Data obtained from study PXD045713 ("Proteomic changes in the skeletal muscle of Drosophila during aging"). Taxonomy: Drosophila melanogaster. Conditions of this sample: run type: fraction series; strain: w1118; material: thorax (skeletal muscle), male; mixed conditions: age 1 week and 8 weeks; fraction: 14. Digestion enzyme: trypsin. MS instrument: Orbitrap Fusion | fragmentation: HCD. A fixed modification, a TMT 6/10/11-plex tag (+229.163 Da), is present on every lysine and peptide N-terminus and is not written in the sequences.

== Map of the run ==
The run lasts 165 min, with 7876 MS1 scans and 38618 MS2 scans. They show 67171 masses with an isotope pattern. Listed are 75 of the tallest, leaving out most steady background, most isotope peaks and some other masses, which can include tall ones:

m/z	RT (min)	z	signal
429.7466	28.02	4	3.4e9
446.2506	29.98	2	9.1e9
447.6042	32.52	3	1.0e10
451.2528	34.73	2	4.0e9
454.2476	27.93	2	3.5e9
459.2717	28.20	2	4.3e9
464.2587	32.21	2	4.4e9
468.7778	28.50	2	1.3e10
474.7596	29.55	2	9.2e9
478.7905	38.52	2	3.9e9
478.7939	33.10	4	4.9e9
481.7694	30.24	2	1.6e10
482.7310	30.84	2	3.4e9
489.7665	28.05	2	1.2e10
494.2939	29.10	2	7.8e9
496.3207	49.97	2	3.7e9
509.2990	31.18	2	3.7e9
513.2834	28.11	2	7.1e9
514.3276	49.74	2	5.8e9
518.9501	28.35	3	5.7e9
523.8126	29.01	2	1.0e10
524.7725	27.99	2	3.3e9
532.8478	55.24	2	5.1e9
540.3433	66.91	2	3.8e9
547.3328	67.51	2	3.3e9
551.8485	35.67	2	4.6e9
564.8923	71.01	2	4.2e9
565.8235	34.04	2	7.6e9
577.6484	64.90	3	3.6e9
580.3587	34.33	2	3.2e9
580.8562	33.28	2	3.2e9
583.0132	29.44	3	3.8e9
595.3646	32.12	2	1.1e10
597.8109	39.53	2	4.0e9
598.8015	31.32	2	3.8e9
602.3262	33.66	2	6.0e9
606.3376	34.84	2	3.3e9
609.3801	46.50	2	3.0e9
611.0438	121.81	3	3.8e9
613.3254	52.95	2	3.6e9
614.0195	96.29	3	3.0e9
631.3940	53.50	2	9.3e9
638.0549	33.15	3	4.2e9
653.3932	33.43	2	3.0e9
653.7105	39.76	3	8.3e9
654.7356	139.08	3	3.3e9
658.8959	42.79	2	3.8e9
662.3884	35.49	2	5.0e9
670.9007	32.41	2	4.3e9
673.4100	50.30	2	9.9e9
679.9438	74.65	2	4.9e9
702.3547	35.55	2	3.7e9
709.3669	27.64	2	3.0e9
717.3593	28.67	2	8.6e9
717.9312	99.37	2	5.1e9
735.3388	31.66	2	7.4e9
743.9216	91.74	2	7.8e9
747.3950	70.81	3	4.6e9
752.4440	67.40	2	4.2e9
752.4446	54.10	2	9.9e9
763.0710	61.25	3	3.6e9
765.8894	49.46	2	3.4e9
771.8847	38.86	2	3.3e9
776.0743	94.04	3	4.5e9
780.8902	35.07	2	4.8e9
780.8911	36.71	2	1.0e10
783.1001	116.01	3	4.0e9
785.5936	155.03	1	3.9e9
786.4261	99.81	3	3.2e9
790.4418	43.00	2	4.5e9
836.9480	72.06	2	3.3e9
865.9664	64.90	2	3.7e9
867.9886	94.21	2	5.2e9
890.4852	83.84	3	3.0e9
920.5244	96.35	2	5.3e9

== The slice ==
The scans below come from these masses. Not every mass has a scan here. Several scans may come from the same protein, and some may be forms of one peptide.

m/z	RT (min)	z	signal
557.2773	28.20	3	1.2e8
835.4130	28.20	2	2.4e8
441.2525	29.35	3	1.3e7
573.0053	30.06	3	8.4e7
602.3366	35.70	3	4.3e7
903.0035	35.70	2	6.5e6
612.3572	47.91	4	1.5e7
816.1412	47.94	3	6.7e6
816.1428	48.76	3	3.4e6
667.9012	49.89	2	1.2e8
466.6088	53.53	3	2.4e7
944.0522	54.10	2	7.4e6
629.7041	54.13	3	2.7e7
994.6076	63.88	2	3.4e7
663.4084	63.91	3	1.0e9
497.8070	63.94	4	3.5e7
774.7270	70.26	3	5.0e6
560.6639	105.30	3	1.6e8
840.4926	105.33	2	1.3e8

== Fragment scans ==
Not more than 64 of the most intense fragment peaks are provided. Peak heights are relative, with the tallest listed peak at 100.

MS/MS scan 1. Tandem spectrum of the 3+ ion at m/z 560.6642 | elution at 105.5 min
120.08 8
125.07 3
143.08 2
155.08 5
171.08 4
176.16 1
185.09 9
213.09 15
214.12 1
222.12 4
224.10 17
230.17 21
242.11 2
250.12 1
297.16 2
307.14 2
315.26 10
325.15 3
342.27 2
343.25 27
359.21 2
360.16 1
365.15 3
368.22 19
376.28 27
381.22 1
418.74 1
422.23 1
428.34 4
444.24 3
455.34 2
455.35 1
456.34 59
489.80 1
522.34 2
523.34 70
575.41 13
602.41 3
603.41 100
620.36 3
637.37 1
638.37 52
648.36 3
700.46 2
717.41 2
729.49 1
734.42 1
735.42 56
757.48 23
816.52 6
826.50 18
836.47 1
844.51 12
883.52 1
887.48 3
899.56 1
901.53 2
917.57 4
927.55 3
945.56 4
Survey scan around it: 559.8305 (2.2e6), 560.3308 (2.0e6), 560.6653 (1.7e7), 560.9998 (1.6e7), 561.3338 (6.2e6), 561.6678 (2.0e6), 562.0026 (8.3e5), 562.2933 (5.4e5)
Fragment ions: 376.28 -> y1, 523.34 -> y2, 638.37 -> y3, 735.42 -> y4, 368.22 -> y4^2, 836.47 -> y5, 418.74 -> y5^2, 343.25 -> b1, 456.34 -> b2, 603.41 -> b3, 700.46 -> b4, 757.48 -> b5, 844.51 -> b6, 945.56 -> b7, 620.36 -> y3-18, 717.41 -> y4-18, 359.21 -> y4-18^2, 826.50 -> b6-18, 927.55 -> b7-18, 315.26 -> a1, 428.34 -> a2, 575.41 -> a3, 729.49 -> a5, 816.52 -> a6, 917.57 -> a7, 155.08 -> int. PG, 185.09 -> int. PD-28, 213.09 -> int. PD, 224.10 -> int. PGS-18, 242.11 -> int. PGS, 360.16 -> int. PDF, 120.08 -> Imm-F, 230.17 -> tag ion
Peptide matches: {"ILFPGSTPDFK": "99%"}
Source protein: Microtubule-associated protein futsch (futsch, Q9W596)

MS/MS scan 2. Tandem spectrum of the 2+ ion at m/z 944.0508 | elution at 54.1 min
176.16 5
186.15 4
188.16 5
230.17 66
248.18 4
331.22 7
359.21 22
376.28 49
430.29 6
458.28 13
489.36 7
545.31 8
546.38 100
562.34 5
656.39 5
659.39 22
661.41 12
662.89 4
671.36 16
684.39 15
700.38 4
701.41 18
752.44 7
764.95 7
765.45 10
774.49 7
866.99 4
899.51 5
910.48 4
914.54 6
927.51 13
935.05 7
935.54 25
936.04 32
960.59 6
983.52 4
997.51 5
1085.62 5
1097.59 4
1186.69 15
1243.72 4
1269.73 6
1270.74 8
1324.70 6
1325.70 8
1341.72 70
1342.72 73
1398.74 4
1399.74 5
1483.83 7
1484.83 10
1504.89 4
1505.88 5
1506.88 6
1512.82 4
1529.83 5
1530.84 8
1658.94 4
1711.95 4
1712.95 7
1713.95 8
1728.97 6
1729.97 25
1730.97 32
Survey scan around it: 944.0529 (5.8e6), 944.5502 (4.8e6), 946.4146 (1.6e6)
Fragment ions: 376.28 -> y1, 489.36 -> y2, 546.38 -> y3, 661.41 -> y4, 774.49 -> y5, 960.59 -> y7, 1186.69 -> y9, 764.95 -> y12^2, 359.21 -> b1, 458.28 -> b2, 545.31 -> b3, 701.41 -> b4, 927.51 -> b6, 1341.72 -> b10, 671.36 -> b10^2, 1398.74 -> b11, 662.89 -> y10-18^2, 684.39 -> b4-17, 910.48 -> b6-17, 997.51 -> b7-17, 1324.70 -> b10-17, 331.22 -> a1, 430.29 -> a2, 899.51 -> a6, 935.05 -> prec-18^2, 935.54 -> prec-17^2, 230.17 -> tag ion, 765.45 -> y12^2 isotope, 936.04 -> prec-17^2 isotope, 1325.70 -> b10-17 isotope, 1342.72 -> b10 isotope, 1399.74 -> b11 isotope
Peptide matches: {"EVSRPESVIDGIK": "99%"}
Source protein: Microtubule-associated protein futsch (futsch, Q9W596)

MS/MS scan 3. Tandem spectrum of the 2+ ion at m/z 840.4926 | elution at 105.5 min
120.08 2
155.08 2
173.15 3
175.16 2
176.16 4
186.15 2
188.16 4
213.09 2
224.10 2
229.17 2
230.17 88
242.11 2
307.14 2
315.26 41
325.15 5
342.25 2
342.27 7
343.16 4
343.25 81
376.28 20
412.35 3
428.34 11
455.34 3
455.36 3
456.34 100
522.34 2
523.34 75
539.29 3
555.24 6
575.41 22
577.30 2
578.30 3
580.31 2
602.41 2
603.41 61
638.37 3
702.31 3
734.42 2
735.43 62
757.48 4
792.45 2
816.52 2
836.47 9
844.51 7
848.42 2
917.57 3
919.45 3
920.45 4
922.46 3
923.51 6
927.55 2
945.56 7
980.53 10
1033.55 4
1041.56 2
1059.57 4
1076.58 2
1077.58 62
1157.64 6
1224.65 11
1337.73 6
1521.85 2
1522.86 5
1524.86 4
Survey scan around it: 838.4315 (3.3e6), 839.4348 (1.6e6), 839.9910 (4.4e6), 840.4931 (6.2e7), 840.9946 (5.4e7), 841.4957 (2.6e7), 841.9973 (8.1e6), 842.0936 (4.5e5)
The same neutral mass as scan 1, in a different charge state and at about the same time. Recurring here: that scan's b5, b6, b7, y1, y2, y3, y4 and y5.
Fragment ions: 376.28 -> y1, 523.34 -> y2, 638.37 -> y3, 735.43 -> y4, 836.47 -> y5, 923.51 -> y6, 980.53 -> y7, 1077.58 -> y8, 539.29 -> y8^2, 1224.65 -> y9, 1337.73 -> y10, 343.25 -> b1, 456.34 -> b2, 603.41 -> b3, 757.48 -> b5, 844.51 -> b6, 945.56 -> b7, 1157.64 -> b9, 1059.57 -> y8-18, 927.55 -> b7-18, 315.26 -> a1, 428.34 -> a2, 575.41 -> a3, 816.52 -> a6, 917.57 -> a7, 155.08 -> int. PG, 213.09 -> int. PD, 224.10 -> int. PGS-18, 242.11 -> int. PGS, 343.16 -> int. PGST, 555.24 -> int. PGSTPD, 120.08 -> Imm-F, 230.17 -> tag ion
Peptide matches: {"ILFPGSTPDFK": "99%"}
Source protein: Microtubule-associated protein futsch (futsch, Q9W596)

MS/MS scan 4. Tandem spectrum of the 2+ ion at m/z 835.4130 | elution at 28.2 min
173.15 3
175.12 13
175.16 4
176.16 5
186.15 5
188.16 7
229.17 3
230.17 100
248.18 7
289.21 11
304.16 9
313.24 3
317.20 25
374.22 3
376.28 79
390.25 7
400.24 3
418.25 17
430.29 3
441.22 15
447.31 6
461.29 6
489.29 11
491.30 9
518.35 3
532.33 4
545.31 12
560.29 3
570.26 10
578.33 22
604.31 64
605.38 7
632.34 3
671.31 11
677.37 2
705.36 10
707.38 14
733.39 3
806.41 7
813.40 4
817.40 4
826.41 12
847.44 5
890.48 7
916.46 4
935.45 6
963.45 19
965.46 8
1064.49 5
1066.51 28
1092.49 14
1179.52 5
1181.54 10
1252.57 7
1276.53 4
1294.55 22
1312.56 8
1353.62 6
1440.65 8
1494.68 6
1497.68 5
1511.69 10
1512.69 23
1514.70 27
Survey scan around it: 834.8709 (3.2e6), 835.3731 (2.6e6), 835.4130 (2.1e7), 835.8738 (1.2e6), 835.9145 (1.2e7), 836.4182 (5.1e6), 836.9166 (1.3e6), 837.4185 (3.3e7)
Fragment ions: 376.28 -> y1, 491.30 -> y2, 578.33 -> y3, 707.38 -> y4, 965.46 -> y6, 1066.51 -> y7, 1181.54 -> y8, 1252.57 -> y9, 1353.62 -> y10, 317.20 -> b1, 418.25 -> b2, 489.29 -> b3, 604.31 -> b4, 705.36 -> b5, 963.45 -> b7, 1092.49 -> b8, 1179.52 -> b9, 1294.55 -> b10, 400.24 -> b2-18, 1276.53 -> b10-18, 289.21 -> a1, 390.25 -> a2, 461.29 -> a3, 677.37 -> a5, 935.45 -> a7, 1064.49 -> a8, 826.41 -> prec-18^2, 230.17 -> tag ion
Peptide matches: {"STADTEEESDK": "99%"}
Source protein: Microtubule-associated protein futsch (futsch, Q9W596)

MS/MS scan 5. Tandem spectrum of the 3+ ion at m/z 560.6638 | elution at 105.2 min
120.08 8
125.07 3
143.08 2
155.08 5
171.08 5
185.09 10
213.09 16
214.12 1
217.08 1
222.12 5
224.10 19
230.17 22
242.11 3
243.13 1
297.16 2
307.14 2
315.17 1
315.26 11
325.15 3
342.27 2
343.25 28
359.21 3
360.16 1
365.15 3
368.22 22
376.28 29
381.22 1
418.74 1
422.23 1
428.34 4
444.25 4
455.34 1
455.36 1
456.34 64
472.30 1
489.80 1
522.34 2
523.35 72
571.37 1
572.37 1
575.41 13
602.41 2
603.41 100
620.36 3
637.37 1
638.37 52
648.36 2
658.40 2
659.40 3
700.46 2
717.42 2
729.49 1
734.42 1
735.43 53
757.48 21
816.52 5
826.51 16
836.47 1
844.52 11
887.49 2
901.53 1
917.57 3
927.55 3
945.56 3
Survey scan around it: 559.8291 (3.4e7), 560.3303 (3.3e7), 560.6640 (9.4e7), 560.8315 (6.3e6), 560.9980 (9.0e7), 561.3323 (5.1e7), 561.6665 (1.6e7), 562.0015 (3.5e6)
Same neutral mass as scan 3, at another charge and at about the same time. Shared peaks include scan 3's b5, b6, b7, y1, y2, y3, y4 and y5.
Fragment ions: 376.28 -> y1, 523.35 -> y2, 638.37 -> y3, 735.43 -> y4, 368.22 -> y4^2, 836.47 -> y5, 418.74 -> y5^2, 343.25 -> b1, 456.34 -> b2, 603.41 -> b3, 700.46 -> b4, 757.48 -> b5, 844.52 -> b6, 945.56 -> b7, 620.36 -> y3-18, 717.42 -> y4-18, 359.21 -> y4-18^2, 826.51 -> b6-18, 927.55 -> b7-18, 315.26 -> a1, 428.34 -> a2, 575.41 -> a3, 729.49 -> a5, 816.52 -> a6, 917.57 -> a7, 155.08 -> int. PG, 185.09 -> int. PD-28, 213.09 -> int. PD, 224.10 -> int. PGS-18, 242.11 -> int. PGS, 360.16 -> int. PDF, 120.08 -> Imm-F, 230.17 -> tag ion
Peptide matches: {"ILFPGSTPDFK": "99%"}
Source protein: Microtubule-associated protein futsch (futsch, Q9W596)

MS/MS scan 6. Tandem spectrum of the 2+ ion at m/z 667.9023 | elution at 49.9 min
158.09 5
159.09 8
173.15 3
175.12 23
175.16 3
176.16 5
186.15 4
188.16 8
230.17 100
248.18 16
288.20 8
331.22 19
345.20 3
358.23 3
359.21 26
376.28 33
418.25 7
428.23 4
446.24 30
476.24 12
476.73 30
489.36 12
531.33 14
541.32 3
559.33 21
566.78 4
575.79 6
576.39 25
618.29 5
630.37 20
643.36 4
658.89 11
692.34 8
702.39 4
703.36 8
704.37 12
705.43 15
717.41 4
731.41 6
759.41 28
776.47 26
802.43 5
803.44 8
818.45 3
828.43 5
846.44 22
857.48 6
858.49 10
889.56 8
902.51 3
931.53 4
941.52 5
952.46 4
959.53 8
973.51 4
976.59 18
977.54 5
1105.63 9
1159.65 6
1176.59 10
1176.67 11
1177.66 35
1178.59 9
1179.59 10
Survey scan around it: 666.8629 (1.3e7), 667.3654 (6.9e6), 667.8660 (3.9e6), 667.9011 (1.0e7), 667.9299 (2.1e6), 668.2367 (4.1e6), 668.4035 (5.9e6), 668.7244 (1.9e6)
Fragment ions: 376.28 -> y1, 489.36 -> y2, 576.39 -> y3, 705.43 -> y4, 776.47 -> y5, 889.56 -> y6, 976.59 -> y7, 359.21 -> b1, 446.24 -> b2, 559.33 -> b3, 630.37 -> b4, 759.41 -> b5, 846.44 -> b6, 959.53 -> b7, 428.23 -> b2-18, 541.32 -> b3-18, 828.43 -> b6-18, 941.52 -> b7-18, 331.22 -> a1, 418.25 -> a2, 531.33 -> a3, 731.41 -> a5, 818.45 -> a6, 931.53 -> a7, 658.89 -> prec-18^2, 230.17 -> tag ion
Peptide matches: {"ESIAESLK": "35%", "ESLAESIK": "30%", "ESIAESIK": "30%"}
The I/L forms fit the peaks equally well.
Source protein: Microtubule-associated protein futsch (futsch, Q9W596)

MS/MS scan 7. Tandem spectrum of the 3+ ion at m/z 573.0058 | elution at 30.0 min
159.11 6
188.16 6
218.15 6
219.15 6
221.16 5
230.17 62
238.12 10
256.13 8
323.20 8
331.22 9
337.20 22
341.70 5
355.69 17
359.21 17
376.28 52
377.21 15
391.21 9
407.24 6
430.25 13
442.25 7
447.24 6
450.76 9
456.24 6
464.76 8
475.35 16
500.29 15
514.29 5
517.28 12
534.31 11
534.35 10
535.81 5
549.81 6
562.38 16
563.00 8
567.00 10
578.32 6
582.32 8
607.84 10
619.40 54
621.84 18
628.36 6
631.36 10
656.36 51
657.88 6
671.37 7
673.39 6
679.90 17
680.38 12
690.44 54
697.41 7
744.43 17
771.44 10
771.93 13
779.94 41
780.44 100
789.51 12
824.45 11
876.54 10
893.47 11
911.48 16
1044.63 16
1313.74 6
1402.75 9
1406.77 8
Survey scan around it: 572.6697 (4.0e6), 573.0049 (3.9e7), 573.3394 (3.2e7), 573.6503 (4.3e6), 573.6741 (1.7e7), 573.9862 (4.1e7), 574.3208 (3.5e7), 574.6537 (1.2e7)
Fragment ions: 376.28 -> y1, 475.35 -> y2, 562.38 -> y3, 619.40 -> y4, 690.44 -> y5, 789.51 -> y6, 876.54 -> y7, 1044.63 -> y9, 679.90 -> y12^2, 359.21 -> b1, 430.25 -> b2, 517.28 -> b3, 673.39 -> b4, 337.20 -> b4^2, 464.76 -> b7^2, 514.29 -> b8^2, 549.81 -> b9^2, 578.32 -> b10^2, 621.84 -> b11^2, 671.37 -> b12^2, 656.36 -> b4-17, 377.21 -> b5-17^2, 824.45 -> b6-17, 911.48 -> b7-17, 456.24 -> b7-17^2, 331.22 -> a1, 567.00 -> prec-18^3, 238.12 -> int. PAS-18, 256.13 -> int. PAS, 230.17 -> tag ion
Peptide matches: {"EASRPASVAGSVK": "99%"}
Source protein: Microtubule-associated protein futsch (futsch, Q9W596)

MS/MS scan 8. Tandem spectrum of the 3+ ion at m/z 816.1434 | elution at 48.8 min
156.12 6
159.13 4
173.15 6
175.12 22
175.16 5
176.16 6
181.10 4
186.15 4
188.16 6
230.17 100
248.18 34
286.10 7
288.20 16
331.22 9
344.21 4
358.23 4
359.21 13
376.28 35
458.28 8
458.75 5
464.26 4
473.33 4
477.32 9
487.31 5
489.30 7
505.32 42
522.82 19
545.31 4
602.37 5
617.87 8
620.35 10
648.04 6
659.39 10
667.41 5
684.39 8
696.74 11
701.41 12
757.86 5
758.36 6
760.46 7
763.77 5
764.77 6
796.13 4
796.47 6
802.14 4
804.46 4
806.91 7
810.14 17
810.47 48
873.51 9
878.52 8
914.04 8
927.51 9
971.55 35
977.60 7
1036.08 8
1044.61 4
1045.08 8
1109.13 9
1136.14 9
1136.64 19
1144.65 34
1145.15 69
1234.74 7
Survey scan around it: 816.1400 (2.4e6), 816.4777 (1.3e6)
Fragment ions: 376.28 -> y1, 505.32 -> y2, 620.35 -> y3, 977.60 -> y4, 489.30 -> y4^2, 1234.74 -> y7, 617.87 -> y7^2, 667.41 -> y8^2, 760.46 -> y10^2, 873.51 -> y12^2, 1044.61 -> y15^2, 696.74 -> y15^3, 359.21 -> b1, 458.28 -> b2, 545.31 -> b3, 701.41 -> b4, 927.51 -> b6, 464.26 -> b6^2, 914.04 -> b13^2, 971.55 -> b14^2, 1036.08 -> b15^2, 487.31 -> y2-18, 684.39 -> b4-17, 331.22 -> a1, 810.14 -> prec-18^3, 810.47 -> prec-17^3, 230.17 -> tag ion
Peptide matches: {"EVSRPESVVGSIKDEK": "99%"}
Source protein: Microtubule-associated protein futsch (futsch, Q9W596)

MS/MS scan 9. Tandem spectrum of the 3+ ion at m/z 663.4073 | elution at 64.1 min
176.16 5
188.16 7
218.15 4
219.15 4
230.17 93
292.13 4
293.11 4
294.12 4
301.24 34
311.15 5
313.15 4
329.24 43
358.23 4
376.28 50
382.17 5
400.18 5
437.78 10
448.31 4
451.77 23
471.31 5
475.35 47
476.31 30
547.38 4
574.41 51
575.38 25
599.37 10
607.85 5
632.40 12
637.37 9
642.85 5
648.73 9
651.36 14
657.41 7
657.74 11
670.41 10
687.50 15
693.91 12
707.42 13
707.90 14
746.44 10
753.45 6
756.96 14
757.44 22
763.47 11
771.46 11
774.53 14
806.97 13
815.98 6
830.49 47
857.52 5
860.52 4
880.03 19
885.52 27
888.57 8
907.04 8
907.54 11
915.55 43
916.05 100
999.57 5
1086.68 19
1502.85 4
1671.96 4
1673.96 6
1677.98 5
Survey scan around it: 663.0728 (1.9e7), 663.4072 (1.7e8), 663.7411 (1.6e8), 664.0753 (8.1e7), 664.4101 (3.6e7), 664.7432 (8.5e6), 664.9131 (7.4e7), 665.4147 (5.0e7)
Fragment ions: 376.28 -> y1, 475.35 -> y2, 574.41 -> y3, 687.50 -> y4, 774.53 -> y5, 888.57 -> y6, 1086.68 -> y8, 707.42 -> y11^2, 756.96 -> y12^2, 830.49 -> y13^2, 329.24 -> b1, 476.31 -> b2, 575.38 -> b3, 632.40 -> b4, 746.44 -> b5, 451.77 -> b6^2, 607.85 -> b9^2, 651.36 -> b10^2, 707.90 -> b11^2, 757.44 -> b12^2, 806.97 -> b13^2, 885.52 -> b6-17, 642.85 -> b10-17^2, 301.24 -> a1, 448.31 -> a2, 547.38 -> a3, 657.41 -> prec-18^3, 657.74 -> prec-17^3, 313.15 -> int. PTN, 400.18 -> int. PTNS, 230.17 -> tag ion
Peptide matches: {"VFVGNRPTNSIVVK": "99%"}
Source protein: Glucose-6-phosphate isomerase (Pgi, P52029)

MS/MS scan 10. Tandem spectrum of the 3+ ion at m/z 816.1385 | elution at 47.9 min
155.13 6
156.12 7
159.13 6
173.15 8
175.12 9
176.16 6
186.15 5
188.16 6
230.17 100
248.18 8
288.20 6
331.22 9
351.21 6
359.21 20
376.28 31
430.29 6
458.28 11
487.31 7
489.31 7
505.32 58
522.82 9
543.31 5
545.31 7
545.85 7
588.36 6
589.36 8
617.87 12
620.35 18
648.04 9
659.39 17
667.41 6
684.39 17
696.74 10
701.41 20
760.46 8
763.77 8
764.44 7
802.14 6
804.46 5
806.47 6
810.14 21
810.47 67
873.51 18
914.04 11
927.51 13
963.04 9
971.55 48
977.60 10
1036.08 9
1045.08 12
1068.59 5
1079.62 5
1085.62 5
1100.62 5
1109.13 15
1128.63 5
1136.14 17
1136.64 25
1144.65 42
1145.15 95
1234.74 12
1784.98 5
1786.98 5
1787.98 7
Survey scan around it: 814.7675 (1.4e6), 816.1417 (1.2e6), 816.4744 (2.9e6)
The same precursor as scan 8. Recurring here: scan 8's y4, y4^2, y7, y7^2, y8^2, y10^2, y12^2 and y15^3.
Fragment ions: 376.28 -> y1, 505.32 -> y2, 620.35 -> y3, 977.60 -> y4, 489.31 -> y4^2, 545.85 -> y5^2, 589.36 -> y6^2, 1234.74 -> y7, 617.87 -> y7^2, 667.41 -> y8^2, 760.46 -> y10^2, 873.51 -> y12^2, 696.74 -> y15^3, 359.21 -> b1, 458.28 -> b2, 545.31 -> b3, 701.41 -> b4, 351.21 -> b4^2, 927.51 -> b6, 914.04 -> b13^2, 971.55 -> b14^2, 1036.08 -> b15^2, 487.31 -> y2-18, 684.39 -> b4-17, 963.04 -> b14-17^2, 331.22 -> a1, 430.29 -> a2, 810.14 -> prec-18^3, 810.47 -> prec-17^3, 230.17 -> tag ion
Peptide matches: {"EVSRPESVVGSIKDEK": "90%"}
Source protein: Microtubule-associated protein futsch (futsch, Q9W596)

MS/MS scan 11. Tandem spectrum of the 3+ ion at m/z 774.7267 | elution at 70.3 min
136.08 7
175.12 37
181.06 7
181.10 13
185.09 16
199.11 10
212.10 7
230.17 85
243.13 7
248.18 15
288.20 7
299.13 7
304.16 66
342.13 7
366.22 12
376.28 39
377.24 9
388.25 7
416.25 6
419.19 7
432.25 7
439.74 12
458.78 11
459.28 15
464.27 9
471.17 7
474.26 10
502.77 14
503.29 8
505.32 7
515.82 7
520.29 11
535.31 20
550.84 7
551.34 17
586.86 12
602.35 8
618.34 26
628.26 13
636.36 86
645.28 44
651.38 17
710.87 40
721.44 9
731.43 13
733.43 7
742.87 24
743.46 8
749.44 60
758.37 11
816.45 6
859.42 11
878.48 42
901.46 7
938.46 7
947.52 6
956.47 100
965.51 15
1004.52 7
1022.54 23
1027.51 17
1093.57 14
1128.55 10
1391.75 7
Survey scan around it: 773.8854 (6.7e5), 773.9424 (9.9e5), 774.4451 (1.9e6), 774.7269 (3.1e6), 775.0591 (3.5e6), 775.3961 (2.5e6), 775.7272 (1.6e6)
Fragment ions: 175.12 -> y1, 304.16 -> y2, 419.19 -> y3, 645.28 -> y5, 758.37 -> y6, 859.42 -> y7, 956.47 -> y8, 1027.51 -> y9, 1128.55 -> y10, 377.24 -> b1, 464.27 -> b2, 535.31 -> b3, 636.36 -> b4, 749.44 -> b5, 878.48 -> b6, 965.51 -> b7, 1022.54 -> b8, 1093.57 -> b9, 628.26 -> y5-17, 938.46 -> y8-18, 618.34 -> b4-18, 731.43 -> b5-18, 1004.52 -> b8-18, 721.44 -> a5, 181.10 -> int. PT-18, 199.11 -> int. PT, 243.13 -> int. IE, 342.13 -> int. PED, 471.17 -> int. PEDE, 230.17 -> tag ion
Peptide matches: {"FSATIESGATTAPTLPEDER": "99%"}
Source protein: Microtubule-associated protein futsch (futsch, Q9W596)

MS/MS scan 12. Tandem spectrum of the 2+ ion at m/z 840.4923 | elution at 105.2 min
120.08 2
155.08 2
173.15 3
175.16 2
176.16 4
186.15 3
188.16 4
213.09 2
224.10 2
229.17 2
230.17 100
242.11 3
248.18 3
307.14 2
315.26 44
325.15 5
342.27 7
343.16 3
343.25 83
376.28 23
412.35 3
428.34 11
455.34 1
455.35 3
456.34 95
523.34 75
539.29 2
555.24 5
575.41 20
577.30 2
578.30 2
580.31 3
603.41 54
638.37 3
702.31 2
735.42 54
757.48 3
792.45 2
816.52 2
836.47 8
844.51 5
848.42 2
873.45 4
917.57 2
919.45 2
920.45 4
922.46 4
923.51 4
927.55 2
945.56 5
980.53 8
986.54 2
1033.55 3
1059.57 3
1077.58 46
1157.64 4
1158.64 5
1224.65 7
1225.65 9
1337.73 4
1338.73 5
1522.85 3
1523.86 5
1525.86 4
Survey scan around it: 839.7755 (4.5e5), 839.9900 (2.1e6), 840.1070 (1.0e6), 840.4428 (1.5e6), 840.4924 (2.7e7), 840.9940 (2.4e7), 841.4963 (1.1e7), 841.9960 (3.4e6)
The same neutral mass as scan 5, at another charge and at about the same time. Shared peaks include that scan's b5, b6, b7, y1, y2, y3, y4 and y5.
Fragment ions: 376.28 -> y1, 523.34 -> y2, 638.37 -> y3, 735.42 -> y4, 836.47 -> y5, 923.51 -> y6, 980.53 -> y7, 1077.58 -> y8, 539.29 -> y8^2, 1224.65 -> y9, 1337.73 -> y10, 343.25 -> b1, 456.34 -> b2, 603.41 -> b3, 757.48 -> b5, 844.51 -> b6, 945.56 -> b7, 1157.64 -> b9, 1059.57 -> y8-18, 927.55 -> b7-18, 315.26 -> a1, 428.34 -> a2, 575.41 -> a3, 816.52 -> a6, 917.57 -> a7, 155.08 -> int. PG, 213.09 -> int. PD, 224.10 -> int. PGS-18, 242.11 -> int. PGS, 343.16 -> int. PGST, 555.24 -> int. PGSTPD, 120.08 -> Imm-F, 230.17 -> tag ion, 1158.64 -> b9 isotope, 1225.65 -> y9 isotope, 1338.73 -> y10 isotope
Peptide matches: {"ILFPGSTPDFK": "99%"}
Source protein: Microtubule-associated protein futsch (futsch, Q9W596)

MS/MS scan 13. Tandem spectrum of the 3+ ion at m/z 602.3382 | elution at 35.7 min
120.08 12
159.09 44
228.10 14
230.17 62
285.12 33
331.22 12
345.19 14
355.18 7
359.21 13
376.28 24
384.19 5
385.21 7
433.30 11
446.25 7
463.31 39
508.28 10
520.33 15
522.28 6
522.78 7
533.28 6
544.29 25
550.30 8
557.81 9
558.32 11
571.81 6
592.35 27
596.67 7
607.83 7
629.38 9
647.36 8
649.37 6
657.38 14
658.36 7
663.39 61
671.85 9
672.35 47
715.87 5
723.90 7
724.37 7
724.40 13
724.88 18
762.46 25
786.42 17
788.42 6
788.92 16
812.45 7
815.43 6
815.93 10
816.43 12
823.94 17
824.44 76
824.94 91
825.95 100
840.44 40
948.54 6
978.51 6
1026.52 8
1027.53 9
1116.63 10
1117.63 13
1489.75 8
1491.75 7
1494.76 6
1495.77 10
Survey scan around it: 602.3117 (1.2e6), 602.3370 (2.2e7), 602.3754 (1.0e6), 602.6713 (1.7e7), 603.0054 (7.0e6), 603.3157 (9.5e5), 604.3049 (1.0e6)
Fragment ions: 376.28 -> y1, 463.31 -> y2, 592.35 -> y3, 663.39 -> y4, 762.46 -> y5, 948.54 -> y6, 1116.63 -> y8, 723.90 -> y11^2, 359.21 -> b1, 446.25 -> b2, 533.28 -> b3, 345.19 -> b4^2, 522.28 -> b7^2, 571.81 -> b8^2, 671.85 -> b10^2, 550.30 -> y8-17^2, 672.35 -> b4-17, 385.21 -> b5-17^2, 840.44 -> b6-17, 1026.52 -> b7-17, 331.22 -> a1, 355.18 -> int. PAW, 159.09 -> Imm-W, 230.17 -> tag ion, 522.78 -> b7^2 isotope, 1027.53 -> b7-17 isotope, 1117.63 -> y8 isotope
Peptide matches: {"ESSRPAWVAESK": "99%"}
Source protein: Microtubule-associated protein futsch (futsch, Q9W596)

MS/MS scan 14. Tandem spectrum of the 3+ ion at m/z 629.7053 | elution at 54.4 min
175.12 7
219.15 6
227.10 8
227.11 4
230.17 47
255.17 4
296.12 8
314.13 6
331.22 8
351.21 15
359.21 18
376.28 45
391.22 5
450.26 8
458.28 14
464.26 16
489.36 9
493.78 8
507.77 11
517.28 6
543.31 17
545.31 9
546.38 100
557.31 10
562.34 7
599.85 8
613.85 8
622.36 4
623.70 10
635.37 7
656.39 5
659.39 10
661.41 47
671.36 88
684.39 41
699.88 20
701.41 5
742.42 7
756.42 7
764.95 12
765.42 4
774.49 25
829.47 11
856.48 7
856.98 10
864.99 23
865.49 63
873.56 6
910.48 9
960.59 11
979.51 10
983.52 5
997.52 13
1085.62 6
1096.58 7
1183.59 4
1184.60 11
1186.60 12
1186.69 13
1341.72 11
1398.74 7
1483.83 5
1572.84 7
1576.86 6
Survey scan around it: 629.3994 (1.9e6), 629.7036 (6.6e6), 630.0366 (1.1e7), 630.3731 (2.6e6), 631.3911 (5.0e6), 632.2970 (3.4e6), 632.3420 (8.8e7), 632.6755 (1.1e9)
The same neutral mass as scan 2, in a different charge state and at about the same time. Recurring here: that scan's y1, y2, y3, y4, y5, y7, y9 and y12^2.
Fragment ions: 376.28 -> y1, 489.36 -> y2, 546.38 -> y3, 661.41 -> y4, 774.49 -> y5, 873.56 -> y6, 960.59 -> y7, 1186.69 -> y9, 764.95 -> y12^2, 359.21 -> b1, 458.28 -> b2, 545.31 -> b3, 701.41 -> b4, 351.21 -> b4^2, 464.26 -> b6^2, 507.77 -> b7^2, 557.31 -> b8^2, 613.85 -> b9^2, 1341.72 -> b10, 671.36 -> b10^2, 1398.74 -> b11, 699.88 -> b11^2, 756.42 -> b12^2, 684.39 -> b4-17, 391.22 -> b5-17^2, 910.48 -> b6-17, 997.52 -> b7-17, 1096.58 -> b8-17, 331.22 -> a1, 623.70 -> prec-18^3, 227.10 -> int. PE, 296.12 -> int. PES-18, 314.13 -> int. PES, 230.17 -> tag ion
Peptide matches: {"EVSRPESVIDGIK": "99%"}
Source protein: Microtubule-associated protein futsch (futsch, Q9W596)

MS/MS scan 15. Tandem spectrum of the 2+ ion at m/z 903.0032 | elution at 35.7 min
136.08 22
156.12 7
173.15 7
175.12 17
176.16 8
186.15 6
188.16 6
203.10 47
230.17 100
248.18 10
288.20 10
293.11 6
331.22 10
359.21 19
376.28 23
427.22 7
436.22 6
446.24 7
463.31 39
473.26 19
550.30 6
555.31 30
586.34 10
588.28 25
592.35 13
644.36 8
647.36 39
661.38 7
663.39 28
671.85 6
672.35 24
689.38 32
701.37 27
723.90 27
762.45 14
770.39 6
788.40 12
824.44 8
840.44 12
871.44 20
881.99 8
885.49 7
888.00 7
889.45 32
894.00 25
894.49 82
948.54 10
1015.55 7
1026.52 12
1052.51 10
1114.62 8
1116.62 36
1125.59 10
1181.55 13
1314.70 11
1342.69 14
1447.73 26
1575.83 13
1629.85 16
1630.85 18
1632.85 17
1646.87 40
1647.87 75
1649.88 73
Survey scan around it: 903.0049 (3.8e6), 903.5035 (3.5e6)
Same neutral mass as scan 13, in a different charge state and at about the same time. Recurring here: scan 13's y1, y2, y3, y4, y5, y6, y8 and y11^2.
Fragment ions: 376.28 -> y1, 463.31 -> y2, 592.35 -> y3, 663.39 -> y4, 762.45 -> y5, 948.54 -> y6, 1116.62 -> y8, 723.90 -> y11^2, 359.21 -> b1, 446.24 -> b2, 689.38 -> b4, 1342.69 -> b10, 671.85 -> b10^2, 550.30 -> y8-17^2, 672.35 -> b4-17, 840.44 -> b6-17, 1026.52 -> b7-17, 1125.59 -> b8-17, 331.22 -> a1, 661.38 -> a4, 1314.70 -> a10, 894.00 -> prec-18^2, 894.49 -> prec-17^2, 230.17 -> tag ion
Peptide matches: {"ESSRPAWVAESK": "99%"}
Source protein: Microtubule-associated protein futsch (futsch, Q9W596)

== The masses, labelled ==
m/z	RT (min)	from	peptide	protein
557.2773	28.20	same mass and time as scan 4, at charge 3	STADTEEESDK	futsch
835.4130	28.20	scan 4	STADTEEESDK	futsch
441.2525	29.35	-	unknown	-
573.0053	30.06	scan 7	EASRPASVAGSVK	futsch
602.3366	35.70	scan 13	ESSRPAWVAESK	futsch
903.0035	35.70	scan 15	ESSRPAWVAESK	futsch
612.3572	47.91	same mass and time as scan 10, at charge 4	EVSRPESVVGSIKDEK	futsch
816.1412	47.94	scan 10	EVSRPESVVGSIKDEK	futsch
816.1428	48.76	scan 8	EVSRPESVVGSIKDEK	futsch
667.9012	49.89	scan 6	ESIAESLK (I or L uncertain)	futsch
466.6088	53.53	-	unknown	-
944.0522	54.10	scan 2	EVSRPESVIDGIK	futsch
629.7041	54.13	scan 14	EVSRPESVIDGIK	futsch
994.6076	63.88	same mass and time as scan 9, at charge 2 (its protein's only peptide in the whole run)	VFVGNRPTNSIVVK	Pgi (rests on one peptide)
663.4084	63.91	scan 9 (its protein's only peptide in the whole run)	VFVGNRPTNSIVVK	Pgi (rests on one peptide)
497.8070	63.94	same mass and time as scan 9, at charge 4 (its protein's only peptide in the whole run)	VFVGNRPTNSIVVK	Pgi (rests on one peptide)
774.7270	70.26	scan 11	FSATIESGATTAPTLPEDER	futsch
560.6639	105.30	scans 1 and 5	ILFPGSTPDFK	futsch
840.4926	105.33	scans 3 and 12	ILFPGSTPDFK	futsch

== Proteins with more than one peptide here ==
- Scans 1, 2, 3, 4, 5, 6, 7, 8, 10, 11, 12, 13, 14 and 15: 8 peptides of Microtubule-associated protein futsch (futsch, Q9W596). These scans cover residues 545-555, 1184-1203, 1607-1614, 1708-1720, 2755-2766, 3215-3230, 3437-3449 and 4377-4387 of its 5495 residues.